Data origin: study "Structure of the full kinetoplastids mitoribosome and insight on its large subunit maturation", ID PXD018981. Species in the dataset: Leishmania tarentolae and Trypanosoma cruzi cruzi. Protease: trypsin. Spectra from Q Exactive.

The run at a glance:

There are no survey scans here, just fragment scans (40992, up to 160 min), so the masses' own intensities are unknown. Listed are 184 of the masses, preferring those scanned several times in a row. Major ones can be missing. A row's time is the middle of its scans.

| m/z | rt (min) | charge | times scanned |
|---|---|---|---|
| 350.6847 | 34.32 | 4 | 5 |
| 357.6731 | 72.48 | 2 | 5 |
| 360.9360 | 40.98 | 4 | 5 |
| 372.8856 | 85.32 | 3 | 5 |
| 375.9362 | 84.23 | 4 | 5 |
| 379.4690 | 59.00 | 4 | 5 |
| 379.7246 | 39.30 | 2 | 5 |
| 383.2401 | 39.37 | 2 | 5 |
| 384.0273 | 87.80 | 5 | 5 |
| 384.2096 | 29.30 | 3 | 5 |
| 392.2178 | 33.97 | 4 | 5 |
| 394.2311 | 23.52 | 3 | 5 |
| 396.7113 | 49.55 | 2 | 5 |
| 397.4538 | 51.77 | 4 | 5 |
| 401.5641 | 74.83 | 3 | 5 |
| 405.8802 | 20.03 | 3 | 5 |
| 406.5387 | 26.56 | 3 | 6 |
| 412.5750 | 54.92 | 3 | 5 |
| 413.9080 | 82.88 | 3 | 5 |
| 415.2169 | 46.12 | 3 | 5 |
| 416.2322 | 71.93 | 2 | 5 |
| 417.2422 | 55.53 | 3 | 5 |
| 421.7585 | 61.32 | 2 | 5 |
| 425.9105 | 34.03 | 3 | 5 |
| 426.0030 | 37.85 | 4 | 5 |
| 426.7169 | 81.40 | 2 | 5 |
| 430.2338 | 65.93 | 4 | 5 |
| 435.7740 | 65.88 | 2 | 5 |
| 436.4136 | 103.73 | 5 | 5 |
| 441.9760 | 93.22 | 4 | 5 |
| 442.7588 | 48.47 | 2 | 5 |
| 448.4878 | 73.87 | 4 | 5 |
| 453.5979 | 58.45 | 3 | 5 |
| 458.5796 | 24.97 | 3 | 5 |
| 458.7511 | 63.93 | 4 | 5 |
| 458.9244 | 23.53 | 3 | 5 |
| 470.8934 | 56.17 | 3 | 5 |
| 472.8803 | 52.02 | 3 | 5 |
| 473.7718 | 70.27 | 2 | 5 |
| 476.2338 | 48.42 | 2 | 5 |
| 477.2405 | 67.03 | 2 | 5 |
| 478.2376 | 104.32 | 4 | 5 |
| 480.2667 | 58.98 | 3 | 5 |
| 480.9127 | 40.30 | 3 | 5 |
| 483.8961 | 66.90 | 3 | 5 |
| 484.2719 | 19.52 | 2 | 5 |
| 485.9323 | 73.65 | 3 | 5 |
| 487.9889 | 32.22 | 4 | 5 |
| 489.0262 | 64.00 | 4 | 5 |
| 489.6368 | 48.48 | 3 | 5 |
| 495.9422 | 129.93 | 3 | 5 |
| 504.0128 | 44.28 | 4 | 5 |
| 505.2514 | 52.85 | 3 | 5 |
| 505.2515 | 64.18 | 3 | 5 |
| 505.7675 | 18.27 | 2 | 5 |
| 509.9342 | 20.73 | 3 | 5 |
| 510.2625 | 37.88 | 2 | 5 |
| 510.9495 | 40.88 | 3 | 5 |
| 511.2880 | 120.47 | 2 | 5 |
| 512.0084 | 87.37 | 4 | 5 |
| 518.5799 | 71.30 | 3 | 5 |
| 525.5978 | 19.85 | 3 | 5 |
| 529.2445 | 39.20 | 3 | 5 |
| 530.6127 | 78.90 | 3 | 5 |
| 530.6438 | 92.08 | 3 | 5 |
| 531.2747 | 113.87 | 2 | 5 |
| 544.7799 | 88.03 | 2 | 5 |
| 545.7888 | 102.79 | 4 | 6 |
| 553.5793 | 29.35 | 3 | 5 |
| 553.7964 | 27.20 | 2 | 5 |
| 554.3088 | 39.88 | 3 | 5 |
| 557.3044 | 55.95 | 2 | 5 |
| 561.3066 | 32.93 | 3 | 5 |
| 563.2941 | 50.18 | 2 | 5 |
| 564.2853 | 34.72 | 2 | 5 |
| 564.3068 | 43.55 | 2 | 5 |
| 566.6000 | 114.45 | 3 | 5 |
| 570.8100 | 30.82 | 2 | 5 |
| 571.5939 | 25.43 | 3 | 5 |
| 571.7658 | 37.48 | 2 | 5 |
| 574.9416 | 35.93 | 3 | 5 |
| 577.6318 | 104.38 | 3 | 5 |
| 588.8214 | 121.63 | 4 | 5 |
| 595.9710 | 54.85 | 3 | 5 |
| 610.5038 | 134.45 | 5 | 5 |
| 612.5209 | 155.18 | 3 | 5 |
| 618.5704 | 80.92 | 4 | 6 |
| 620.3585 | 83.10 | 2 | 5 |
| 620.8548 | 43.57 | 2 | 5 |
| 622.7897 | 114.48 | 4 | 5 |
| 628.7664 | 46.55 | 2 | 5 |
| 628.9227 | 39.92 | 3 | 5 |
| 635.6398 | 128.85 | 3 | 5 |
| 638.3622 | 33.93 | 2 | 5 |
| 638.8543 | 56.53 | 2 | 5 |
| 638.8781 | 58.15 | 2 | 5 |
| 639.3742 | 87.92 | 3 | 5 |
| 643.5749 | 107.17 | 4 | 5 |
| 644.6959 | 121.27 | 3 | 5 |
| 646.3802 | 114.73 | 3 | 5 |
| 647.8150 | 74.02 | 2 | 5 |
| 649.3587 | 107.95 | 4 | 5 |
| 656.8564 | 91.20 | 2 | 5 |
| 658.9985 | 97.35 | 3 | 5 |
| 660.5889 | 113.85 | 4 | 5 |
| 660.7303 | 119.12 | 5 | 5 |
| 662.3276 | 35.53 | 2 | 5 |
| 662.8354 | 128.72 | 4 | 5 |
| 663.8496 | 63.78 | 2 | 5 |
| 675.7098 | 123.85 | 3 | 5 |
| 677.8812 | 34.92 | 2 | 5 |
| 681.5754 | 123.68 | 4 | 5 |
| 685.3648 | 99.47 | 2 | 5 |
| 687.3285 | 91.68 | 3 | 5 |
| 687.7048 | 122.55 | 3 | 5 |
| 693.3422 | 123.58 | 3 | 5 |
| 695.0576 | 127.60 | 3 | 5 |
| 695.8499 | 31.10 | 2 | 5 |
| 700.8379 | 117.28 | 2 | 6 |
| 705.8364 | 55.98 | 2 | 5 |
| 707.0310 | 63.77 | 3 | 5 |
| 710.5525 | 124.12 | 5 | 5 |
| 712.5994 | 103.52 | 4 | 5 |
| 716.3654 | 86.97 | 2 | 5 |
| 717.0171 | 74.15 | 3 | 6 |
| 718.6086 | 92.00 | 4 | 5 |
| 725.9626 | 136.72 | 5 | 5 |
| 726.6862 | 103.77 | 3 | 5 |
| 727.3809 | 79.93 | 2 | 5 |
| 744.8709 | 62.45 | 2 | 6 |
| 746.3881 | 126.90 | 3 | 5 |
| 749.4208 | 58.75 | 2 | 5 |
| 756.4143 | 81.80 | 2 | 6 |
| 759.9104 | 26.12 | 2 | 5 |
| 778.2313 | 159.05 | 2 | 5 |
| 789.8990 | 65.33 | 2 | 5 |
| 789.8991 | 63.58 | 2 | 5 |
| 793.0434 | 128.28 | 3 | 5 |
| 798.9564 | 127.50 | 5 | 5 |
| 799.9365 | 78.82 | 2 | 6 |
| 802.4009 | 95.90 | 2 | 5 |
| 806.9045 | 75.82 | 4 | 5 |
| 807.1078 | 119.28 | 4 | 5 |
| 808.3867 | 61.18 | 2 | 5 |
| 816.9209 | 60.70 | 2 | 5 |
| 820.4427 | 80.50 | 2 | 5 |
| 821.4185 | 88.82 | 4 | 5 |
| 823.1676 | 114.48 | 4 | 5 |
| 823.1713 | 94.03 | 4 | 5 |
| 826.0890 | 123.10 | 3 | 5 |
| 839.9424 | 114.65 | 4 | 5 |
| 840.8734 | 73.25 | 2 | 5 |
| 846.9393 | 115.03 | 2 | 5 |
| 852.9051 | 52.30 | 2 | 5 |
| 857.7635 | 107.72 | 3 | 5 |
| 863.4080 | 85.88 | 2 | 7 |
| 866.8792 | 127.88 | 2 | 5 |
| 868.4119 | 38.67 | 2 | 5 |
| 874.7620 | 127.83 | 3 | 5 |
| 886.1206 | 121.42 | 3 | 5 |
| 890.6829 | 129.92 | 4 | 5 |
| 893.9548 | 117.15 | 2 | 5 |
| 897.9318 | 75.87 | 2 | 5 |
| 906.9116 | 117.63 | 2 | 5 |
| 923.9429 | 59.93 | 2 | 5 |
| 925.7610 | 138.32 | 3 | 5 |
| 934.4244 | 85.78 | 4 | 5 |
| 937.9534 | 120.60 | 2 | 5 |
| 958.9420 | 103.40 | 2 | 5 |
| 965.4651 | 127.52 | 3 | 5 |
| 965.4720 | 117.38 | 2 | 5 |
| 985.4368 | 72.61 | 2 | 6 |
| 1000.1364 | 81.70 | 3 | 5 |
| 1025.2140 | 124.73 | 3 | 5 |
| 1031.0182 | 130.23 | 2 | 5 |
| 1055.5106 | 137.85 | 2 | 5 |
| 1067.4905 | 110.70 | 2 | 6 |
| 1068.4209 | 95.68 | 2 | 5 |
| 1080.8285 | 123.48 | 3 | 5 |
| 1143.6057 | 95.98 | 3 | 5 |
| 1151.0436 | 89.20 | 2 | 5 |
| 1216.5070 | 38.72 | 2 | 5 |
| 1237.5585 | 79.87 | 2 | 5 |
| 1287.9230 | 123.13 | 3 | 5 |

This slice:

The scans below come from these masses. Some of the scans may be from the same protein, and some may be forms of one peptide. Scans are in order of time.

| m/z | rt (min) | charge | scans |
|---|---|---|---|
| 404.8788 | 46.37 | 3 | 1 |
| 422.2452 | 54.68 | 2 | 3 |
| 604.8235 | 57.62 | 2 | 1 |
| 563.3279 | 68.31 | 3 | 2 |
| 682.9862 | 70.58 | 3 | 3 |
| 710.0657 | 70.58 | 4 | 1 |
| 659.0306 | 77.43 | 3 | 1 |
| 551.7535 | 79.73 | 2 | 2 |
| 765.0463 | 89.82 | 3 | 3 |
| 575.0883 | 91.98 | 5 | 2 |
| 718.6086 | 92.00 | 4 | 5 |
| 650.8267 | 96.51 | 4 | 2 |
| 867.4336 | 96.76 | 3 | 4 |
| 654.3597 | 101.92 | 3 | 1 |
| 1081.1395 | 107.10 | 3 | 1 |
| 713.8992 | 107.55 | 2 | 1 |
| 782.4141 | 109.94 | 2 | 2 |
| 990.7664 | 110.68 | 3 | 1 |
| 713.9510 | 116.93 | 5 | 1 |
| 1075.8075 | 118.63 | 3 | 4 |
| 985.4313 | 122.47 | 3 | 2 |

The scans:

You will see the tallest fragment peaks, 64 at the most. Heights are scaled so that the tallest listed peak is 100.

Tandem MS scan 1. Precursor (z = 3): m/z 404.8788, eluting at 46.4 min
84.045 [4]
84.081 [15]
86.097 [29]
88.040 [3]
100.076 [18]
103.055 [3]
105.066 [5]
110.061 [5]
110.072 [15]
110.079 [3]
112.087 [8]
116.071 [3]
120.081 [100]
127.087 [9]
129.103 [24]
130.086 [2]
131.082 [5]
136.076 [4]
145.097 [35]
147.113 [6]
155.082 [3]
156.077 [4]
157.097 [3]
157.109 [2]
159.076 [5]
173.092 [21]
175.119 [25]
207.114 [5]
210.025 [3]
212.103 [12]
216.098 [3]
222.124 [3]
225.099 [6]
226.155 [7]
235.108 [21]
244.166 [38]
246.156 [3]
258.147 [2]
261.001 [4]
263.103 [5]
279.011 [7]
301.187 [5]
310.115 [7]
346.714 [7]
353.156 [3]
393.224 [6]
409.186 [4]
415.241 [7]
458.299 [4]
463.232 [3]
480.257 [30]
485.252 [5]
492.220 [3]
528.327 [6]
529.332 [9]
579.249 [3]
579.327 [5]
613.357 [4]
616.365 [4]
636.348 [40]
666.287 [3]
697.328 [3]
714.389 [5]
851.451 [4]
Matched peaks: none
Likeliest peptide: no confident match

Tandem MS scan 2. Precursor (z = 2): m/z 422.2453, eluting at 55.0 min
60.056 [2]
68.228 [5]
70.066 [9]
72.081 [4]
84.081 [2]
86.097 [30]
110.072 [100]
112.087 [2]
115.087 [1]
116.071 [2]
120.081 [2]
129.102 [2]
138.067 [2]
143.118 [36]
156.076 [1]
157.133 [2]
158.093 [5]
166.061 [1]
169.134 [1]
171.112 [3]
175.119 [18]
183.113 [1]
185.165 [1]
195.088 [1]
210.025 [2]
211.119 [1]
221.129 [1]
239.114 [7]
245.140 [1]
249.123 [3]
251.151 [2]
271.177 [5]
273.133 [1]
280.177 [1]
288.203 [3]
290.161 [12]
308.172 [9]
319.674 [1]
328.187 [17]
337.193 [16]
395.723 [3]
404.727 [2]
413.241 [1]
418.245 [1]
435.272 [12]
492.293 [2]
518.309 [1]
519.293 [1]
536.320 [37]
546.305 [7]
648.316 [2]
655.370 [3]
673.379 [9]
Matched peaks: 175.119: y1, 288.203: y2, 435.272: y3, 536.320: y4, 673.379: y5, 337.193: y5 2+, 171.112: b2, 308.172: b3, 158.093: y1-NH3, 271.177: y2-NH3, 418.245: y3-NH3, 518.309: y4-H2O, 519.293: y4-NH3, 655.370: y5-H2O, 328.187: y5-H2O 2+, 290.161: b3-H2O, 143.118: a2, 280.177: a3, 413.241: precursor-H2O 2+, 211.119: int HT-CO, 221.129: int TF-CO, 239.114: int HT, 249.123: int TF, 251.151: int LH, 86.097: immonium L/I, 110.072: immonium H, 112.087: immonium R-NH3, 120.081: immonium F
Likeliest peptide: GLHTFIR
P(correct): 99%
From: Uncharacterized protein (LtaPh_2719700, A0A640KKQ5)

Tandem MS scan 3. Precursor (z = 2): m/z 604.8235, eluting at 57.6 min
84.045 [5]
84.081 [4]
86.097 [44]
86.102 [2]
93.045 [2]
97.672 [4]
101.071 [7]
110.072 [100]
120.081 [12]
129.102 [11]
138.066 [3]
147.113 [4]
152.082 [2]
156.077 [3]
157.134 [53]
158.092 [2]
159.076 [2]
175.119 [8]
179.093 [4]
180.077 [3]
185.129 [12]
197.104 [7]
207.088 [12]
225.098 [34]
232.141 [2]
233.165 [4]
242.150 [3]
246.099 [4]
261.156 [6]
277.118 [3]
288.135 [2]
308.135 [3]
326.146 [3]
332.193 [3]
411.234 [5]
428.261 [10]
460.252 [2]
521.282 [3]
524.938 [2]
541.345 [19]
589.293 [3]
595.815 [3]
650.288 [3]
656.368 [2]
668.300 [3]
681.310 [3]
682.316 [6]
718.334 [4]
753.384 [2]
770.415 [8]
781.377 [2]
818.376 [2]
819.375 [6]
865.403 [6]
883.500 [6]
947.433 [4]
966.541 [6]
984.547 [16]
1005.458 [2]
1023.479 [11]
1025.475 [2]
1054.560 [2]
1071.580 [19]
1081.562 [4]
Matched peaks: 175.119: y1, 232.141: y2, 428.261: y4, 541.345: y5, 656.368: y6, 770.415: y7, 883.500: y8, 984.547: y9, 1071.580: y10, 225.098: b2, 326.146: b3, 668.300: b6, 781.377: b7, 158.092: y1-NH3, 411.234: y4-NH3, 753.384: y7-NH3, 966.541: y9-H2O, 1054.560: y10-NH3, 207.088: b2-H2O, 308.135: b3-H2O, 650.288: b6-H2O, 197.104: a2, 595.815: precursor-H2O 2+, 86.097: immonium L/I, 110.072: immonium H
Likeliest peptide: HSTINDLPVGR
P(correct): 99%
From: thioredoxin-dependent peroxiredoxin (LtaPh_2300500, A0A640KHY3)

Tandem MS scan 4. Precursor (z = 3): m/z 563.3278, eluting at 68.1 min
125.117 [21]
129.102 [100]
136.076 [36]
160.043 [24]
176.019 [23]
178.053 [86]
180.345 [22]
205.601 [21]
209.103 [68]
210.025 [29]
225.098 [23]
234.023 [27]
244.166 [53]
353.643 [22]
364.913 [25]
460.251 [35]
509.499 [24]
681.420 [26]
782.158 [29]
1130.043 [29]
Matched peaks: 244.166: y2, 681.420: y6, 209.103: b2, 129.102: y1-H2O
Likeliest peptide: AHLAMVQQKPVQLPK
P(correct): 60%
Could also be: other, 40%
From: Uncharacterized protein (LtaPh_3106600, A0A640KP88), if the peptide is right

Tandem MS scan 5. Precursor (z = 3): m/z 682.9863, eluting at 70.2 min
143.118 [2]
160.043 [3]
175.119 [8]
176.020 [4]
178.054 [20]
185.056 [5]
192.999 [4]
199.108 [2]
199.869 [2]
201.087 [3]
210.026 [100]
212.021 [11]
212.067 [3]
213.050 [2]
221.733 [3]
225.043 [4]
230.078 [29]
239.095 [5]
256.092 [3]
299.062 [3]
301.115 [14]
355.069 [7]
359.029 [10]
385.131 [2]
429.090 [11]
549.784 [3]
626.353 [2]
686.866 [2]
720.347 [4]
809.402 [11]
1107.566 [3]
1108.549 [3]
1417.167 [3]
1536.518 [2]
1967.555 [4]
Matched peaks: 175.119: y1, 549.784: y11 2+, 809.402: y16 2+, 230.078: b2, 301.115: b3, 212.067: b2-H2O, 213.050: b2-NH3
Likeliest peptide: DNAEPTSSFPAPSAATGRDR
P(correct): 90%
From: Uncharacterized protein (LtaPh_2719700, A0A640KKQ5)

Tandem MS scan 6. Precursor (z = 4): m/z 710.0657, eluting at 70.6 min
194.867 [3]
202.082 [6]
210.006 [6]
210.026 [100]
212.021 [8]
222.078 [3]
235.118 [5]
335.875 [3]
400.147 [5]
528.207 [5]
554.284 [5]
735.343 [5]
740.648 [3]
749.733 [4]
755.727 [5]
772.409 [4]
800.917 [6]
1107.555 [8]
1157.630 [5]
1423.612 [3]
Matched peaks: none
Likeliest peptide: unidentified

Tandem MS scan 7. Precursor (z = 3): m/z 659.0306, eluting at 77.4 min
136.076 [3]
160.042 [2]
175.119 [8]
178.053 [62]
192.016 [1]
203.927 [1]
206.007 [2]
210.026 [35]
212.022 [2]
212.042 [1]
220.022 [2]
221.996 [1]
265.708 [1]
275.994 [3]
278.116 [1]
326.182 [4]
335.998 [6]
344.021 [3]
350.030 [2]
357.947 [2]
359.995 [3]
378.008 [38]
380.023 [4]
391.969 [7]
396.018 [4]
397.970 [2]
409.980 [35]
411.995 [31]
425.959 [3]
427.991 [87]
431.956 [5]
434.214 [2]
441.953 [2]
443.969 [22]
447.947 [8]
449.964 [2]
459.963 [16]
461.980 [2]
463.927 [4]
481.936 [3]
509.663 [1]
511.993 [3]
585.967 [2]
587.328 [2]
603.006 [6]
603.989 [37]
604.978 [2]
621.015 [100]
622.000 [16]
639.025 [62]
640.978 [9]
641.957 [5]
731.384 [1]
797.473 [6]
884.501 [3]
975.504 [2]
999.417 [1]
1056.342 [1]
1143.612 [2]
Matched peaks: none
Likeliest peptide: none found

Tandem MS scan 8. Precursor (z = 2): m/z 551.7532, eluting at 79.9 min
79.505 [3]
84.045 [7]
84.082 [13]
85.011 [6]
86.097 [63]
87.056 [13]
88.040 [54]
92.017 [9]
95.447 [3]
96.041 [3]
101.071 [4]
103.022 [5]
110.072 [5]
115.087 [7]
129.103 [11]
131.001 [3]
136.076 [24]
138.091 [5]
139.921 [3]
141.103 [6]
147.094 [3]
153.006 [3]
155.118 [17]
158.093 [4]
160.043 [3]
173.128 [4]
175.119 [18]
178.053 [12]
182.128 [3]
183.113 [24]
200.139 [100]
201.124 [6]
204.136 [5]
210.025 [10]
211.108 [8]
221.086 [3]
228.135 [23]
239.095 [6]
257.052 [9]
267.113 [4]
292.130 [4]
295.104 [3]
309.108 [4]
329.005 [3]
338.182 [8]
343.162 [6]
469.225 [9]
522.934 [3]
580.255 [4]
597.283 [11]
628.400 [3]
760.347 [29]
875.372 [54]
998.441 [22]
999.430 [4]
Matched peaks: 175.119: y1, 338.182: y2, 469.225: y3, 597.283: y4, 760.347: y5, 875.372: y6, 228.135: b2, 343.162: b3, 158.093: y1-NH3, 580.255: y4-NH3, 211.108: b2-NH3, 87.056: a1, 200.139: a2, 292.130: int YQ, 84.045: immonium Q-NH3, 86.097: immonium L/I, 88.040: immonium D, 101.071: immonium Q, 136.076: immonium Y
Likeliest peptide: NLDYQMYR
P(correct): 99%
From: thioredoxin-dependent peroxiredoxin (LtaPh_2300500, A0A640KHY3)

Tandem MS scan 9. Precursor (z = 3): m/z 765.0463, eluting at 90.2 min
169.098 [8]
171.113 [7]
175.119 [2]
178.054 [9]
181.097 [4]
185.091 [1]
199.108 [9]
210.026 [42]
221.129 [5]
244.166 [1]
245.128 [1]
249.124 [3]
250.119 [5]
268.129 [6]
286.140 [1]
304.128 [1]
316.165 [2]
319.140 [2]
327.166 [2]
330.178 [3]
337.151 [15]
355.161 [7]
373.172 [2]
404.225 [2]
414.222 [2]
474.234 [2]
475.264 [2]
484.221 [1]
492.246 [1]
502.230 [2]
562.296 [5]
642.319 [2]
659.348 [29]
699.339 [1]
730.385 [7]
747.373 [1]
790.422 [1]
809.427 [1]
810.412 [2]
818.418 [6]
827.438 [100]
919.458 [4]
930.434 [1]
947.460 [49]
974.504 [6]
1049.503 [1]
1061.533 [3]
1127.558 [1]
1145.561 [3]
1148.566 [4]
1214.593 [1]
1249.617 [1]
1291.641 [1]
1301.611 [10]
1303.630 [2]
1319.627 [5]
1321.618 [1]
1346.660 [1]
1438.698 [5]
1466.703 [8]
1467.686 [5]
Matched peaks: 175.119: y1, 404.225: y4, 475.264: y5, 562.296: y6, 659.348: y7, 330.178: y7 2+, 730.385: y8, 827.438: y9, 414.222: y9 2+, 974.504: y10, 1061.533: y11, 1148.566: y12, 1249.617: y13, 1346.660: y14, 249.124: b2, 747.373: b6, 818.418: b7, 947.460: b8, 474.234: b8 2+, 1145.561: b10, 1319.627: b12, 1466.703: b13, 316.165: y3-NH3, 642.319: y7-NH3, 809.427: y9-H2O, 810.412: y9-NH3, 930.434: b8-NH3, 1127.558: b10-H2O, 1214.593: b11-H2O, 1301.611: b12-H2O, 221.129: a2, 790.422: a7, 919.458: a8, 1438.698: a13, 169.098: int PA, 171.113: int PT-CO, 181.097: int PT-H2O, 185.091: int PS, 199.108: int PT, 245.128: int FP, 268.129: int PTS-H2O, 286.140: int PTS, 327.166: int APSA, 373.172: int PTSS
Likeliest peptide: TFIRDNAEPTSSFPAPSAATGR
P(correct): 99%
From: Uncharacterized protein (LtaPh_2719700, A0A640KKQ5)

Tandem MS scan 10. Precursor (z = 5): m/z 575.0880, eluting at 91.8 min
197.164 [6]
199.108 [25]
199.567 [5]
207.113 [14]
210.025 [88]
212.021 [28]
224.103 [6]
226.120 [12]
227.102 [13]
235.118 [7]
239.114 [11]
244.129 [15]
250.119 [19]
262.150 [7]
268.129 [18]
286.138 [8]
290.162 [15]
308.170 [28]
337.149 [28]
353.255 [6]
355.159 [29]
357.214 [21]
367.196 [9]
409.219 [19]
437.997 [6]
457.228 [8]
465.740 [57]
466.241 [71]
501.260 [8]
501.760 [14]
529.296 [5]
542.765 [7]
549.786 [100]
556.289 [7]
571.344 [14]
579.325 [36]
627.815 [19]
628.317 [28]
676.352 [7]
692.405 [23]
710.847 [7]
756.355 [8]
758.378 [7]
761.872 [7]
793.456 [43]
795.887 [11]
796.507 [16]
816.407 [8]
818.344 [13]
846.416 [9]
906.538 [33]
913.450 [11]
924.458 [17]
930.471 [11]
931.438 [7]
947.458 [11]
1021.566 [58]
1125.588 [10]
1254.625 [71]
Matched peaks: 930.471: y9, 465.740: y9 2+, 501.260: y10 2+, 549.786: y11 2+, 308.170: b3, 409.219: b4, 556.289: b5, 1125.588: b10, 1254.625: b11, 627.815: b11 2+, 816.407: y8-NH3, 913.450: y9-NH3, 457.228: y9-NH3 2+, 290.162: b3-H2O, 761.872: b14-NH3 2+, 226.120: int AAT-H2O, 244.129: int AAT, 268.129: int PTS-H2O, 286.138: int PTS, 628.317: b11 2+ 13C
Likeliest peptide: GLHTFIRDNAEPTSSFPAPSAATGRDR
P(correct): 90%
From: Uncharacterized protein (LtaPh_2719700, A0A640KKQ5)

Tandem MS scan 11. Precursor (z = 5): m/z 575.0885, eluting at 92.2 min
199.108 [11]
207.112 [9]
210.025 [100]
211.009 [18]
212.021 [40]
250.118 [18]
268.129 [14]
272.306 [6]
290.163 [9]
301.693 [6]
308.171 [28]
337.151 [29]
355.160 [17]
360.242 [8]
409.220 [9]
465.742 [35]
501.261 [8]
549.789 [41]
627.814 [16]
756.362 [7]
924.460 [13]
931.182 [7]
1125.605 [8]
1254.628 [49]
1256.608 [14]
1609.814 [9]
The same precursor as scan 10 and at about the same time. Shared peaks include scan 10's b3, b4, b11, b11 2+, y9 2+, y10 2+ and y11 2+.
Matched peaks: 465.742: y9 2+, 501.261: y10 2+, 549.789: y11 2+, 308.171: b3, 409.220: b4, 1254.628: b11, 627.814: b11 2+, 290.163: b3-H2O
Likeliest peptide: GLHTFIRDNAEPTSSFPAPSAATGRDR
P(correct): 60%
Could also be: other, 40%
From: Uncharacterized protein (LtaPh_2719700, A0A640KKQ5), if the peptide is right

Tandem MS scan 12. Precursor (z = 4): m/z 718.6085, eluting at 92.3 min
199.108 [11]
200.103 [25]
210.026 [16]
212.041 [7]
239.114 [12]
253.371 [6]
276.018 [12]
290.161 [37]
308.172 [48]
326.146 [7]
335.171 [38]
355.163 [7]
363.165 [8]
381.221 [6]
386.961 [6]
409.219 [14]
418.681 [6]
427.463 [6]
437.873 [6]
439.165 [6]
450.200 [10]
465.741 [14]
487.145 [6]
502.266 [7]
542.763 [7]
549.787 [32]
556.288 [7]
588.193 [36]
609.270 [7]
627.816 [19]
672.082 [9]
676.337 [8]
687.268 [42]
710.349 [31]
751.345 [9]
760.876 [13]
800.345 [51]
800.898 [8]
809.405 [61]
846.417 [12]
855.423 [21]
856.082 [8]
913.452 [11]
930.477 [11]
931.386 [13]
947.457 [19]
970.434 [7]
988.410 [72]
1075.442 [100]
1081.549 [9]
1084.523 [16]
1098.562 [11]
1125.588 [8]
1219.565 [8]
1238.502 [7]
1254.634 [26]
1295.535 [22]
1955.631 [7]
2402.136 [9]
Same neutral mass as scan 10, in a different charge state. Shared peaks include scan 10's b4, b5, b10, b11, b11 2+, y9, y9 2+ and y11 2+.
Matched peaks: 930.477: y9, 465.741: y9 2+, 1098.562: y11, 549.787: y11 2+, 710.349: y14 2+, 760.876: y15 2+, 809.405: y16 2+, 855.423: y24 3+, 308.172: b3, 409.219: b4, 556.288: b5, 1125.588: b10, 1254.634: b11, 627.816: b11 2+, 676.337: b12 2+, 913.452: y9-NH3, 1081.549: y11-NH3, 800.898: y16-NH3 2+, 290.161: b3-H2O, 381.221: a4
Likeliest peptide: GLHTFIRDNAEPTSSFPAPSAATGRDR
P(correct): 90%
From: Uncharacterized protein (LtaPh_2719700, A0A640KKQ5)

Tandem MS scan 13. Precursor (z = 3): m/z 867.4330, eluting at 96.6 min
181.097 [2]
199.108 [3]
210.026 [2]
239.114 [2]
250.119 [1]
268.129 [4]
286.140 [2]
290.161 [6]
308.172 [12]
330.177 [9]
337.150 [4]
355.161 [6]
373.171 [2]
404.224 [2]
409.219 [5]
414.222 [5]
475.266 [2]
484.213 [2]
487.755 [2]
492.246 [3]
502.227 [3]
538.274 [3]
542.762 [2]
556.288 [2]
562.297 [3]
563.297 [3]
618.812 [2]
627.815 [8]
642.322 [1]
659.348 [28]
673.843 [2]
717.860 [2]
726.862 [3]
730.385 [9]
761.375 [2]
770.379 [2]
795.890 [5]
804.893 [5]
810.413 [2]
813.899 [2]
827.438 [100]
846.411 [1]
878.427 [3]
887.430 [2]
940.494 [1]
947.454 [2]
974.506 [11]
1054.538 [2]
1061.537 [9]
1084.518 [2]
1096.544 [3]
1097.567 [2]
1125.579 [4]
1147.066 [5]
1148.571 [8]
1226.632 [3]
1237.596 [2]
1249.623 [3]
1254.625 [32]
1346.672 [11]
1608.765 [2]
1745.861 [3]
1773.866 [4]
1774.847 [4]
Compared with scan 10, the neutral mass is about 271.13 Da lighter. The peaks in common include that scan's b3, b4, b5, b10, b11 and b11 2+. Moved by the same mass, divided by the ion's charge: that scan's y9 to 659.348 (y7 here), y9 2+ to 330.177 (y7 2+ here), y11 2+ to 414.222 (y9 2+ here).
Matched peaks: 404.224: y4, 475.266: y5, 562.297: y6, 659.348: y7, 330.177: y7 2+, 730.385: y8, 827.438: y9, 414.222: y9 2+, 974.506: y10, 487.755: y10 2+, 1061.537: y11, 1148.571: y12, 1249.623: y13, 1346.672: y14, 673.843: y14 2+, 1096.544: y21 2+, 1147.066: y22 2+, 308.172: b3, 409.219: b4, 556.288: b5, 940.494: b8, 1054.538: b9, 1125.579: b10, 563.297: b10 2+, 1254.625: b11, 627.815: b11 2+, 726.862: b13 2+, 770.379: b14 2+, 813.899: b15 2+, 1773.866: b16, 887.430: b16 2+, 642.322: y7-NH3, 810.413: y9-NH3, 290.161: b3-H2O, 538.274: b5-H2O, 1237.596: b11-NH3, 618.812: b11-H2O 2+, 717.860: b13-H2O 2+, 761.375: b14-H2O 2+, 1608.765: b15-H2O, 804.893: b15-H2O 2+, 878.427: b16-H2O 2+, 1226.632: a11, 1745.861: a16, 181.097: int PT-H2O, 199.108: int PT, 239.114: int HT, 268.129: int PTS-H2O, 286.140: int PTS, 373.171: int PTSS
Likeliest peptide: GLHTFIRDNAEPTSSFPAPSAATGR
P(correct): 99%
From: Uncharacterized protein (LtaPh_2719700, A0A640KKQ5)

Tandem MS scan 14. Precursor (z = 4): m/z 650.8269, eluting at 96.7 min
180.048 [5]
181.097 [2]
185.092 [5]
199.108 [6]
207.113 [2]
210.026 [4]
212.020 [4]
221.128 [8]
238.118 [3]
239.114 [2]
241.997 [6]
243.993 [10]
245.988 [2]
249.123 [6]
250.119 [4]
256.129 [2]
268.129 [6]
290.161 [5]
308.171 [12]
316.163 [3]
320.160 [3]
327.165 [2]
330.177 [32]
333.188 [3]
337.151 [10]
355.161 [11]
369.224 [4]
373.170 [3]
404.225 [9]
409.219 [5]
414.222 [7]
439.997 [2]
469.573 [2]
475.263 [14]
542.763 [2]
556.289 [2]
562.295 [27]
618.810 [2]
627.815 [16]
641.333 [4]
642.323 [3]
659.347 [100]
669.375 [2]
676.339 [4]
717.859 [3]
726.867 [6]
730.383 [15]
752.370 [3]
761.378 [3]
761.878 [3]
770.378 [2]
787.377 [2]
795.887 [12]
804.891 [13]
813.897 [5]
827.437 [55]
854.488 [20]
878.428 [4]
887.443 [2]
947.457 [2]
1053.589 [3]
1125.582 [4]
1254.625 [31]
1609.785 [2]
The same neutral mass as scan 13, at another charge and at about the same time. Recurring here: that scan's y4, y5, y6, y7, y7 2+, y8, y9 and y9 2+.
Matched peaks: 333.188: y3, 404.225: y4, 475.263: y5, 562.295: y6, 659.347: y7, 330.177: y7 2+, 730.383: y8, 827.437: y9, 414.222: y9 2+, 308.171: b3, 409.219: b4, 556.289: b5, 669.375: b6, 1125.582: b10, 1254.625: b11, 627.815: b11 2+, 676.339: b12 2+, 726.867: b13 2+, 770.378: b14 2+, 813.897: b15 2+, 316.163: y3-NH3, 641.333: y7-H2O, 642.323: y7-NH3, 290.161: b3-H2O, 618.810: b11-H2O 2+, 717.859: b13-H2O 2+, 761.378: b14-H2O 2+, 804.891: b15-H2O 2+, 878.428: b16-H2O 2+, 181.097: int PT-H2O, 185.092: int PS, 199.108: int PT, 221.128: int TF-CO, 238.118: int APS-H2O, 239.114: int HT, 249.123: int TF, 256.129: int APS, 327.165: int APSA, 373.170: int PTSS, 761.878: b14-H2O 2+ 13C
Likeliest peptide: GLHTFIRDNAEPTSSFPAPSAATGR
P(correct): 99%
From: Uncharacterized protein (LtaPh_2719700, A0A640KKQ5)

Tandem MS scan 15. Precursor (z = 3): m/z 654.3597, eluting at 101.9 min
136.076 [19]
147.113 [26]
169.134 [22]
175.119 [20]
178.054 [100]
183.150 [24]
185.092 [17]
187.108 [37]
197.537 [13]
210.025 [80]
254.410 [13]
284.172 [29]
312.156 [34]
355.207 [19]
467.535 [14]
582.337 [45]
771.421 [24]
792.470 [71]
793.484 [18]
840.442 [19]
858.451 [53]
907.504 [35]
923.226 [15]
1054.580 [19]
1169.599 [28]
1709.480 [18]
Matched peaks: 147.113: y1, 284.172: y2, 355.207: y3, 582.337: y6, 792.470: y8, 907.504: y9, 771.421: b6, 858.451: b7, 1054.580: b9, 1169.599: b10, 840.442: b7-H2O, 185.092: int SP, 312.156: int PVD
Likeliest peptide: LQRELMSPVDPLGGLAHK
P(correct): 90%
From: Uncharacterized protein (LtaPh_2719700, A0A640KKQ5)

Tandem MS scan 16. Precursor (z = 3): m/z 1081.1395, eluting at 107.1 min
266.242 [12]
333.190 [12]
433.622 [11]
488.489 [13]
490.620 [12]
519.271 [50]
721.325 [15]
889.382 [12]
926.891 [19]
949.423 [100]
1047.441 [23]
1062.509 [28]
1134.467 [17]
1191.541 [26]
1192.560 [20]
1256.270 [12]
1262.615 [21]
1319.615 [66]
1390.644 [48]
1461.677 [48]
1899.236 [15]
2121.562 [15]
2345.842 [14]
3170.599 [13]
Matched peaks: 333.190: y3, 519.271: y4, 721.325: y6, 949.423: y8, 1062.509: y9, 1191.541: y10, 1319.615: y12, 1390.644: y13, 1461.677: y14, 889.382: b10, 1047.441: b12, 1134.467: b13, 926.891: y17-NH3 2+
Likeliest peptide: DRGGSSGNASSASHTM[+15.9949]NFAAGAELPMSDWASR
P(correct): 90%
From: Uncharacterized protein (LtaPh_2719700, A0A640KKQ5)

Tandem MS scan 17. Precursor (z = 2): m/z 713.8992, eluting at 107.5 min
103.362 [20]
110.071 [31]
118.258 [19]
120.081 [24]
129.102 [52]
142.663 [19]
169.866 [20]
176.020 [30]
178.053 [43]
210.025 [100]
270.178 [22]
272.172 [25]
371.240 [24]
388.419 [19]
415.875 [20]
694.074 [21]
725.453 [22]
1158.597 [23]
Matched peaks: 272.172: y2, 371.240: y3, 725.453: y7, 270.178: b3, 129.102: a2
Likeliest peptide: GVLTTDDAALVVPR
P(correct): 90%
From: ATP-dependent RNA helicase, putative (LtaPh_1710900, A0A640KDJ4)

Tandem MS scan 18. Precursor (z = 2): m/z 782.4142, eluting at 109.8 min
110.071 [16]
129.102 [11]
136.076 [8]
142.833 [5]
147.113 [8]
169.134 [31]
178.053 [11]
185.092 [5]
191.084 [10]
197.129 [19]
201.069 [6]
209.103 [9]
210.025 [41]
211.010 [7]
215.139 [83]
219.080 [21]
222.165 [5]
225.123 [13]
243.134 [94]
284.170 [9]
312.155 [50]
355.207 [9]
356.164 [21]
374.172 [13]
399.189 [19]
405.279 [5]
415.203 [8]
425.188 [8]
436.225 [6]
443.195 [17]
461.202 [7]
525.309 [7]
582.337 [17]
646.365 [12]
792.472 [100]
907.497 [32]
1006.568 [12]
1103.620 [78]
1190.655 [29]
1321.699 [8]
Relative to scan 15, the neutral mass is about 397.24 Da lighter. Recurring here: scan 15's y1, y2, y3, y6, y8 and y9. Moved by the same mass: scan 15's b6 to 374.172 (b3 here), b7 to 461.202 (b4 here).
Matched peaks: 147.113: y1, 284.170: y2, 355.207: y3, 525.309: y5, 582.337: y6, 792.472: y8, 907.497: y9, 1006.568: y10, 1103.620: y11, 1190.655: y12, 1321.699: y13, 243.134: b2, 374.172: b3, 461.202: b4, 129.102: y1-H2O, 225.123: b2-H2O, 356.164: b3-H2O, 443.195: b4-H2O, 215.139: a2, 169.134: int PV-CO, 185.092: int SP, 191.084: int MS-CO, 197.129: int PV, 201.069: int MS-H2O, 209.103: int AH, 219.080: int MS, 312.155: int PVD, 399.189: int SPVD, 415.203: int MSPV, 110.071: immonium H
Likeliest peptide: ELMSPVDPLGGLAHK
P(correct): 99%
From: Uncharacterized protein (LtaPh_2719700, A0A640KKQ5)

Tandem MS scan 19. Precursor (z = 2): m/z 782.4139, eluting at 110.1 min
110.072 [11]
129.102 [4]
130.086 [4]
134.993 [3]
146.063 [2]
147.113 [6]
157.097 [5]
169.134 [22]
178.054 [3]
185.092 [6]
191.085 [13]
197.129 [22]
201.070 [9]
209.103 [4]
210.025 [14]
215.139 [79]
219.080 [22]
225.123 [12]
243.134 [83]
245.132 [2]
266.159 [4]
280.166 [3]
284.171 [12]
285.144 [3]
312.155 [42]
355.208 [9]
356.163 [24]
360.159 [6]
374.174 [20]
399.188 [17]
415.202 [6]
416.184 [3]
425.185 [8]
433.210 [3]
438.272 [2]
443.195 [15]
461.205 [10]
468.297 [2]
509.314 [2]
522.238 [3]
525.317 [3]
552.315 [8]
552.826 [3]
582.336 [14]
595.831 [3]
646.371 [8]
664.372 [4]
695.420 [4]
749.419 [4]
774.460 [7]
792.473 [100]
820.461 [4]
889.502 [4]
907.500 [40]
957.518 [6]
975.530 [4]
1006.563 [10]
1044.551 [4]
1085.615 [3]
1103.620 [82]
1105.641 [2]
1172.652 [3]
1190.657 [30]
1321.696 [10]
The same precursor as scan 18 and at about the same time. Recurring here: that scan's y5, y6, y8, y9, y10, y11, y12 and y13.
Matched peaks: 147.113: y1, 284.171: y2, 355.208: y3, 468.297: y4, 525.317: y5, 582.336: y6, 695.420: y7, 792.473: y8, 907.500: y9, 1006.563: y10, 1103.620: y11, 552.315: y11 2+, 1190.657: y12, 595.831: y12 2+, 1321.696: y13, 243.134: b2, 374.174: b3, 461.205: b4, 129.102: y1-H2O, 130.086: y1-NH3, 266.159: y2-H2O, 1085.615: y11-H2O, 1172.652: y12-H2O, 225.123: b2-H2O, 356.163: b3-H2O, 443.195: b4-H2O, 215.139: a2, 433.210: a4, 157.097: int SP-CO, 169.134: int PV-CO, 185.092: int SP, 191.085: int MS-CO, 197.129: int PV, 201.070: int MS-H2O, 209.103: int AH, 219.080: int MS, 245.132: int LM, 312.155: int PVD, 399.188: int SPVD, 415.202: int MSPV, 438.272: int PLGGL, 110.072: immonium H
Likeliest peptide: ELMSPVDPLGGLAHK
P(correct): 99%
From: Uncharacterized protein (LtaPh_2719700, A0A640KKQ5)

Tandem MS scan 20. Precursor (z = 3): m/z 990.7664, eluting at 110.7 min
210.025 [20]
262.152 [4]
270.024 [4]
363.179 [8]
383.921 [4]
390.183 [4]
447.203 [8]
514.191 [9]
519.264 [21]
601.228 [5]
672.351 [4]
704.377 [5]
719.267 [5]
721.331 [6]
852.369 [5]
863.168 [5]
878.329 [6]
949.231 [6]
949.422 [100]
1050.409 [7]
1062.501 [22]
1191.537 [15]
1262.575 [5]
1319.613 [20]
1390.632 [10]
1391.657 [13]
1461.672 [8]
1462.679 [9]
Relative to scan 16, this peptide measures about 271.12 Da lighter. The peaks in common include scan 16's y4, y6, y8, y9, y10, y12, y13 and y14.
Matched peaks: 262.152: y2, 519.264: y4, 721.331: y6, 852.369: y7, 949.422: y8, 1062.501: y9, 1191.537: y10, 1262.575: y11, 1319.613: y12, 1390.632: y13, 1461.672: y14, 514.191: b7-NH3, 601.228: b8-NH3, 1462.679: y14 13C
Likeliest peptide: GGSSGNASSASHTM[+15.9949]NFAAGAELPMSDWASR
P(correct): 90%
From: Uncharacterized protein (LtaPh_2719700, A0A640KKQ5)

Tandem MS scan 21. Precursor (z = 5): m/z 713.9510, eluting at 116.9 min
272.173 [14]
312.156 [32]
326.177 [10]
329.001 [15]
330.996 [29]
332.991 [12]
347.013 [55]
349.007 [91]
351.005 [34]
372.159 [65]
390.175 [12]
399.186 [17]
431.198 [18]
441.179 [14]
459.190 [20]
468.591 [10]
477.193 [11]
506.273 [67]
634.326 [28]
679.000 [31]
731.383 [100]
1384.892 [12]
Matched peaks: 272.173: y2, 506.273: y4, 634.326: y5, 731.383: y6, 390.175: b3, 477.193: b4, 326.177: y3-NH3, 372.159: b3-H2O, 459.190: b4-H2O, 312.156: int PVD, 399.186: int SPVD, 431.198: int M[+15.9949]SPV
Likeliest peptide: ELM[+15.9949]SPVDPLGGLAHKDYYRDPATGYAPQYAPR isolated at M+1
P(correct): 60%
Could also be: other, 40%
From: Uncharacterized protein (LtaPh_2719700, A0A640KKQ5), if the peptide is right

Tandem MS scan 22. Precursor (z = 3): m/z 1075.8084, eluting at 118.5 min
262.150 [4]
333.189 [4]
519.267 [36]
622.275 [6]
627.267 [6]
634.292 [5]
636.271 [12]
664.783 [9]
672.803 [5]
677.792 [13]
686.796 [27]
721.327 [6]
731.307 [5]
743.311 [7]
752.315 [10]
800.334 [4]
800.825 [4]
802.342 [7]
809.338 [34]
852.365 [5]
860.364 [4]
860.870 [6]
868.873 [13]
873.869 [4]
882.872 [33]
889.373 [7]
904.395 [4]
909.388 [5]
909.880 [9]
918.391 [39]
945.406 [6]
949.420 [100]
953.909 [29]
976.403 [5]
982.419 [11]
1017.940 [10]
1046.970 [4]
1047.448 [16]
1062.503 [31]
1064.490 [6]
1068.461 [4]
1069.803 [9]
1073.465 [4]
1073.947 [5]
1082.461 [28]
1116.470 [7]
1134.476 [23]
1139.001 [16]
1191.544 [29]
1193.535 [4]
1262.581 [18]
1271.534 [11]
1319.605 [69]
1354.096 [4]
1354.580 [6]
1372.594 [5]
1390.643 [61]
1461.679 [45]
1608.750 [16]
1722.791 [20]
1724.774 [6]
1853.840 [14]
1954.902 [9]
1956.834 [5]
Compared with scan 16, the neutral mass is about 15.99 Da lighter. Shared peaks include that scan's y4, y6, y8, y9, y10, y12, y13 and y14.
Matched peaks: 262.150: y2, 333.189: y3, 519.267: y4, 634.292: y5, 721.327: y6, 852.365: y7, 949.420: y8, 1062.503: y9, 1191.544: y10, 1262.581: y11, 1319.605: y12, 1390.643: y13, 1461.679: y14, 1608.750: y15, 1722.791: y16, 1853.840: y17, 731.307: b8, 802.342: b9, 889.373: b10, 976.403: b11, 1047.448: b12, 1134.476: b13, 1271.534: b14, 636.271: b14 2+, 1372.594: b15, 686.796: b15 2+, 752.315: b16 2+, 809.338: b17 2+, 882.872: b18 2+, 918.391: b19 2+, 953.909: b20 2+, 982.419: b21 2+, 1017.940: b22 2+, 1082.461: b23 2+, 1139.001: b24 2+, 1116.470: b13-H2O, 627.267: b14-H2O 2+, 1354.580: b15-H2O, 677.792: b15-H2O 2+, 743.311: b16-H2O 2+, 800.334: b17-H2O 2+, 800.825: b17-NH3 2+, 873.869: b18-H2O 2+, 909.388: b19-H2O 2+, 909.880: b19-NH3 2+, 1073.947: b23-NH3 2+, 1069.803: precursor-H2O 3+
Likeliest peptide: DRGGSSGNASSASHTMNFAAGAELPMSDWASR
P(correct): 99%
From: Uncharacterized protein (LtaPh_2719700, A0A640KKQ5)

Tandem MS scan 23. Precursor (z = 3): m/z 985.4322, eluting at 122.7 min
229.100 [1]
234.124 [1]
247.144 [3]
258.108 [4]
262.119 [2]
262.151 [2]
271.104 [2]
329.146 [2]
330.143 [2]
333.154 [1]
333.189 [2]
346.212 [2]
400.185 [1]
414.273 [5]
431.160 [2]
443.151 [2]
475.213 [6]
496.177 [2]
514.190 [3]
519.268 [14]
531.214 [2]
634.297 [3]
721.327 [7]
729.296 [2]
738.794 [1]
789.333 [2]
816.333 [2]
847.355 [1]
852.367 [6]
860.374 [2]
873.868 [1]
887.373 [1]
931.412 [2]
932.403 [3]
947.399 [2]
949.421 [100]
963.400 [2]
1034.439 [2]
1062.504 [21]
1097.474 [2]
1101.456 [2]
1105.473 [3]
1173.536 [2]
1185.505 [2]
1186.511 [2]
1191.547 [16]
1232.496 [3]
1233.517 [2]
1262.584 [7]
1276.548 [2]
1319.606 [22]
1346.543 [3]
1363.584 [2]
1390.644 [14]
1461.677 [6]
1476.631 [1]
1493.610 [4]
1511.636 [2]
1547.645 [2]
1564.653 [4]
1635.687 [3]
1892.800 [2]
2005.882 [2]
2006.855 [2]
Relative to scan 20, the neutral mass is about 16.00 Da lighter. The peaks in common include that scan's y7, y8, y9, y10, y11, y12, y13 and y14.
Matched peaks: 262.151: y2, 333.189: y3, 519.268: y4, 634.297: y5, 721.327: y6, 852.367: y7, 949.421: y8, 475.213: y8 2+, 1062.504: y9, 1191.547: y10, 1262.584: y11, 1319.606: y12, 1390.644: y13, 1461.677: y14, 531.214: b7, 1101.456: b13, 1232.496: b14, 1346.543: b15, 1493.610: b16, 1564.653: b17, 1635.687: b18, 1892.800: b21, 2005.882: b22, 931.412: y8-H2O, 932.403: y8-NH3, 1173.536: y10-H2O, 271.104: b4-H2O, 443.151: b6-NH3, 514.190: b7-NH3, 738.794: b16-NH3 2+, 873.868: b20-NH3 2+, 229.100: int PM, 234.124: int NF-CO, 258.108: int GAE, 262.119: int NF, 329.146: int AGAE, 330.143: int SGNA, 333.154: int NFA, 431.160: int PMSD
Likeliest peptide: GGSSGNASSASHTMNFAAGAELPMSDWASR
P(correct): 99%
From: Uncharacterized protein (LtaPh_2719700, A0A640KKQ5)

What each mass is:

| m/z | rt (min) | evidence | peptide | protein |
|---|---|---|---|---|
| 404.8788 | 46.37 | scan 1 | not assigned | - |
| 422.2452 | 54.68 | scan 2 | GLHTFIR | Uncharacterized protein (A0A640KKQ5) |
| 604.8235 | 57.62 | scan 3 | HSTINDLPVGR | thioredoxin-dependent peroxiredoxin (A0A640KHY3) |
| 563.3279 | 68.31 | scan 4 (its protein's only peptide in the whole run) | AHLAMVQQKPVQLPK (uncertain) | Uncharacterized protein (A0A640KP88), if the peptide is right (rests on one peptide) |
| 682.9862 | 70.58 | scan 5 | DNAEPTSSFPAPSAATGRDR | Uncharacterized protein (A0A640KKQ5) |
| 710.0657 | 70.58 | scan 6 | not assigned | - |
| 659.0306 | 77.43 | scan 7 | not assigned | - |
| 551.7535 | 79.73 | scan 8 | NLDYQMYR | thioredoxin-dependent peroxiredoxin (A0A640KHY3) |
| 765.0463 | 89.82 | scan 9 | TFIRDNAEPTSSFPAPSAATGR | Uncharacterized protein (A0A640KKQ5) |
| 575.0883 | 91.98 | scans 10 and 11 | GLHTFIRDNAEPTSSFPAPSAATGRDR | Uncharacterized protein (A0A640KKQ5) |
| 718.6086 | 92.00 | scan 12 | GLHTFIRDNAEPTSSFPAPSAATGRDR | Uncharacterized protein (A0A640KKQ5) |
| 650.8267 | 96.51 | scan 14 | GLHTFIRDNAEPTSSFPAPSAATGR | Uncharacterized protein (A0A640KKQ5) |
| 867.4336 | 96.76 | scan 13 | GLHTFIRDNAEPTSSFPAPSAATGR | Uncharacterized protein (A0A640KKQ5) |
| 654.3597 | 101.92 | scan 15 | LQRELMSPVDPLGGLAHK | Uncharacterized protein (A0A640KKQ5) |
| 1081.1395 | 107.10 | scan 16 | DRGGSSGNASSASHTM[+15.9949]NFAAGAELPMSDWASR | Uncharacterized protein (A0A640KKQ5) |
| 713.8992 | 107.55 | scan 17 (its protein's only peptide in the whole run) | GVLTTDDAALVVPR | ATP-dependent RNA helicase, putative (A0A640KDJ4) (rests on one peptide) |
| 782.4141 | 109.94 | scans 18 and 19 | ELMSPVDPLGGLAHK | Uncharacterized protein (A0A640KKQ5) |
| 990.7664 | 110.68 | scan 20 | GGSSGNASSASHTM[+15.9949]NFAAGAELPMSDWASR | Uncharacterized protein (A0A640KKQ5) |
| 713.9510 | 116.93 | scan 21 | ELM[+15.9949]SPVDPLGGLAHKDYYRDPATGYAPQYAPR isolated at M+1 (uncertain) | Uncharacterized protein (A0A640KKQ5), if the peptide is right |
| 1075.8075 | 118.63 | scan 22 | DRGGSSGNASSASHTMNFAAGAELPMSDWASR | Uncharacterized protein (A0A640KKQ5) |
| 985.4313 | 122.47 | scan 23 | GGSSGNASSASHTMNFAAGAELPMSDWASR | Uncharacterized protein (A0A640KKQ5) |

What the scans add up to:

- Scans 2, 5, 9, 10, 12, 13, 14, 15, 16, 18, 19, 20, 22 and 23: 9 peptides of Uncharacterized protein (LtaPh_2719700, A0A640KKQ5). These scans cover residues 52-126 of its 1249 residues. Scans 11 and 21 may belong here too.
- Scans 3 and 8: 2 peptides of thioredoxin-dependent peroxiredoxin (LtaPh_2300500, A0A640KHY3). These scans cover residues 28-35 and 171-181 of its 227 residues.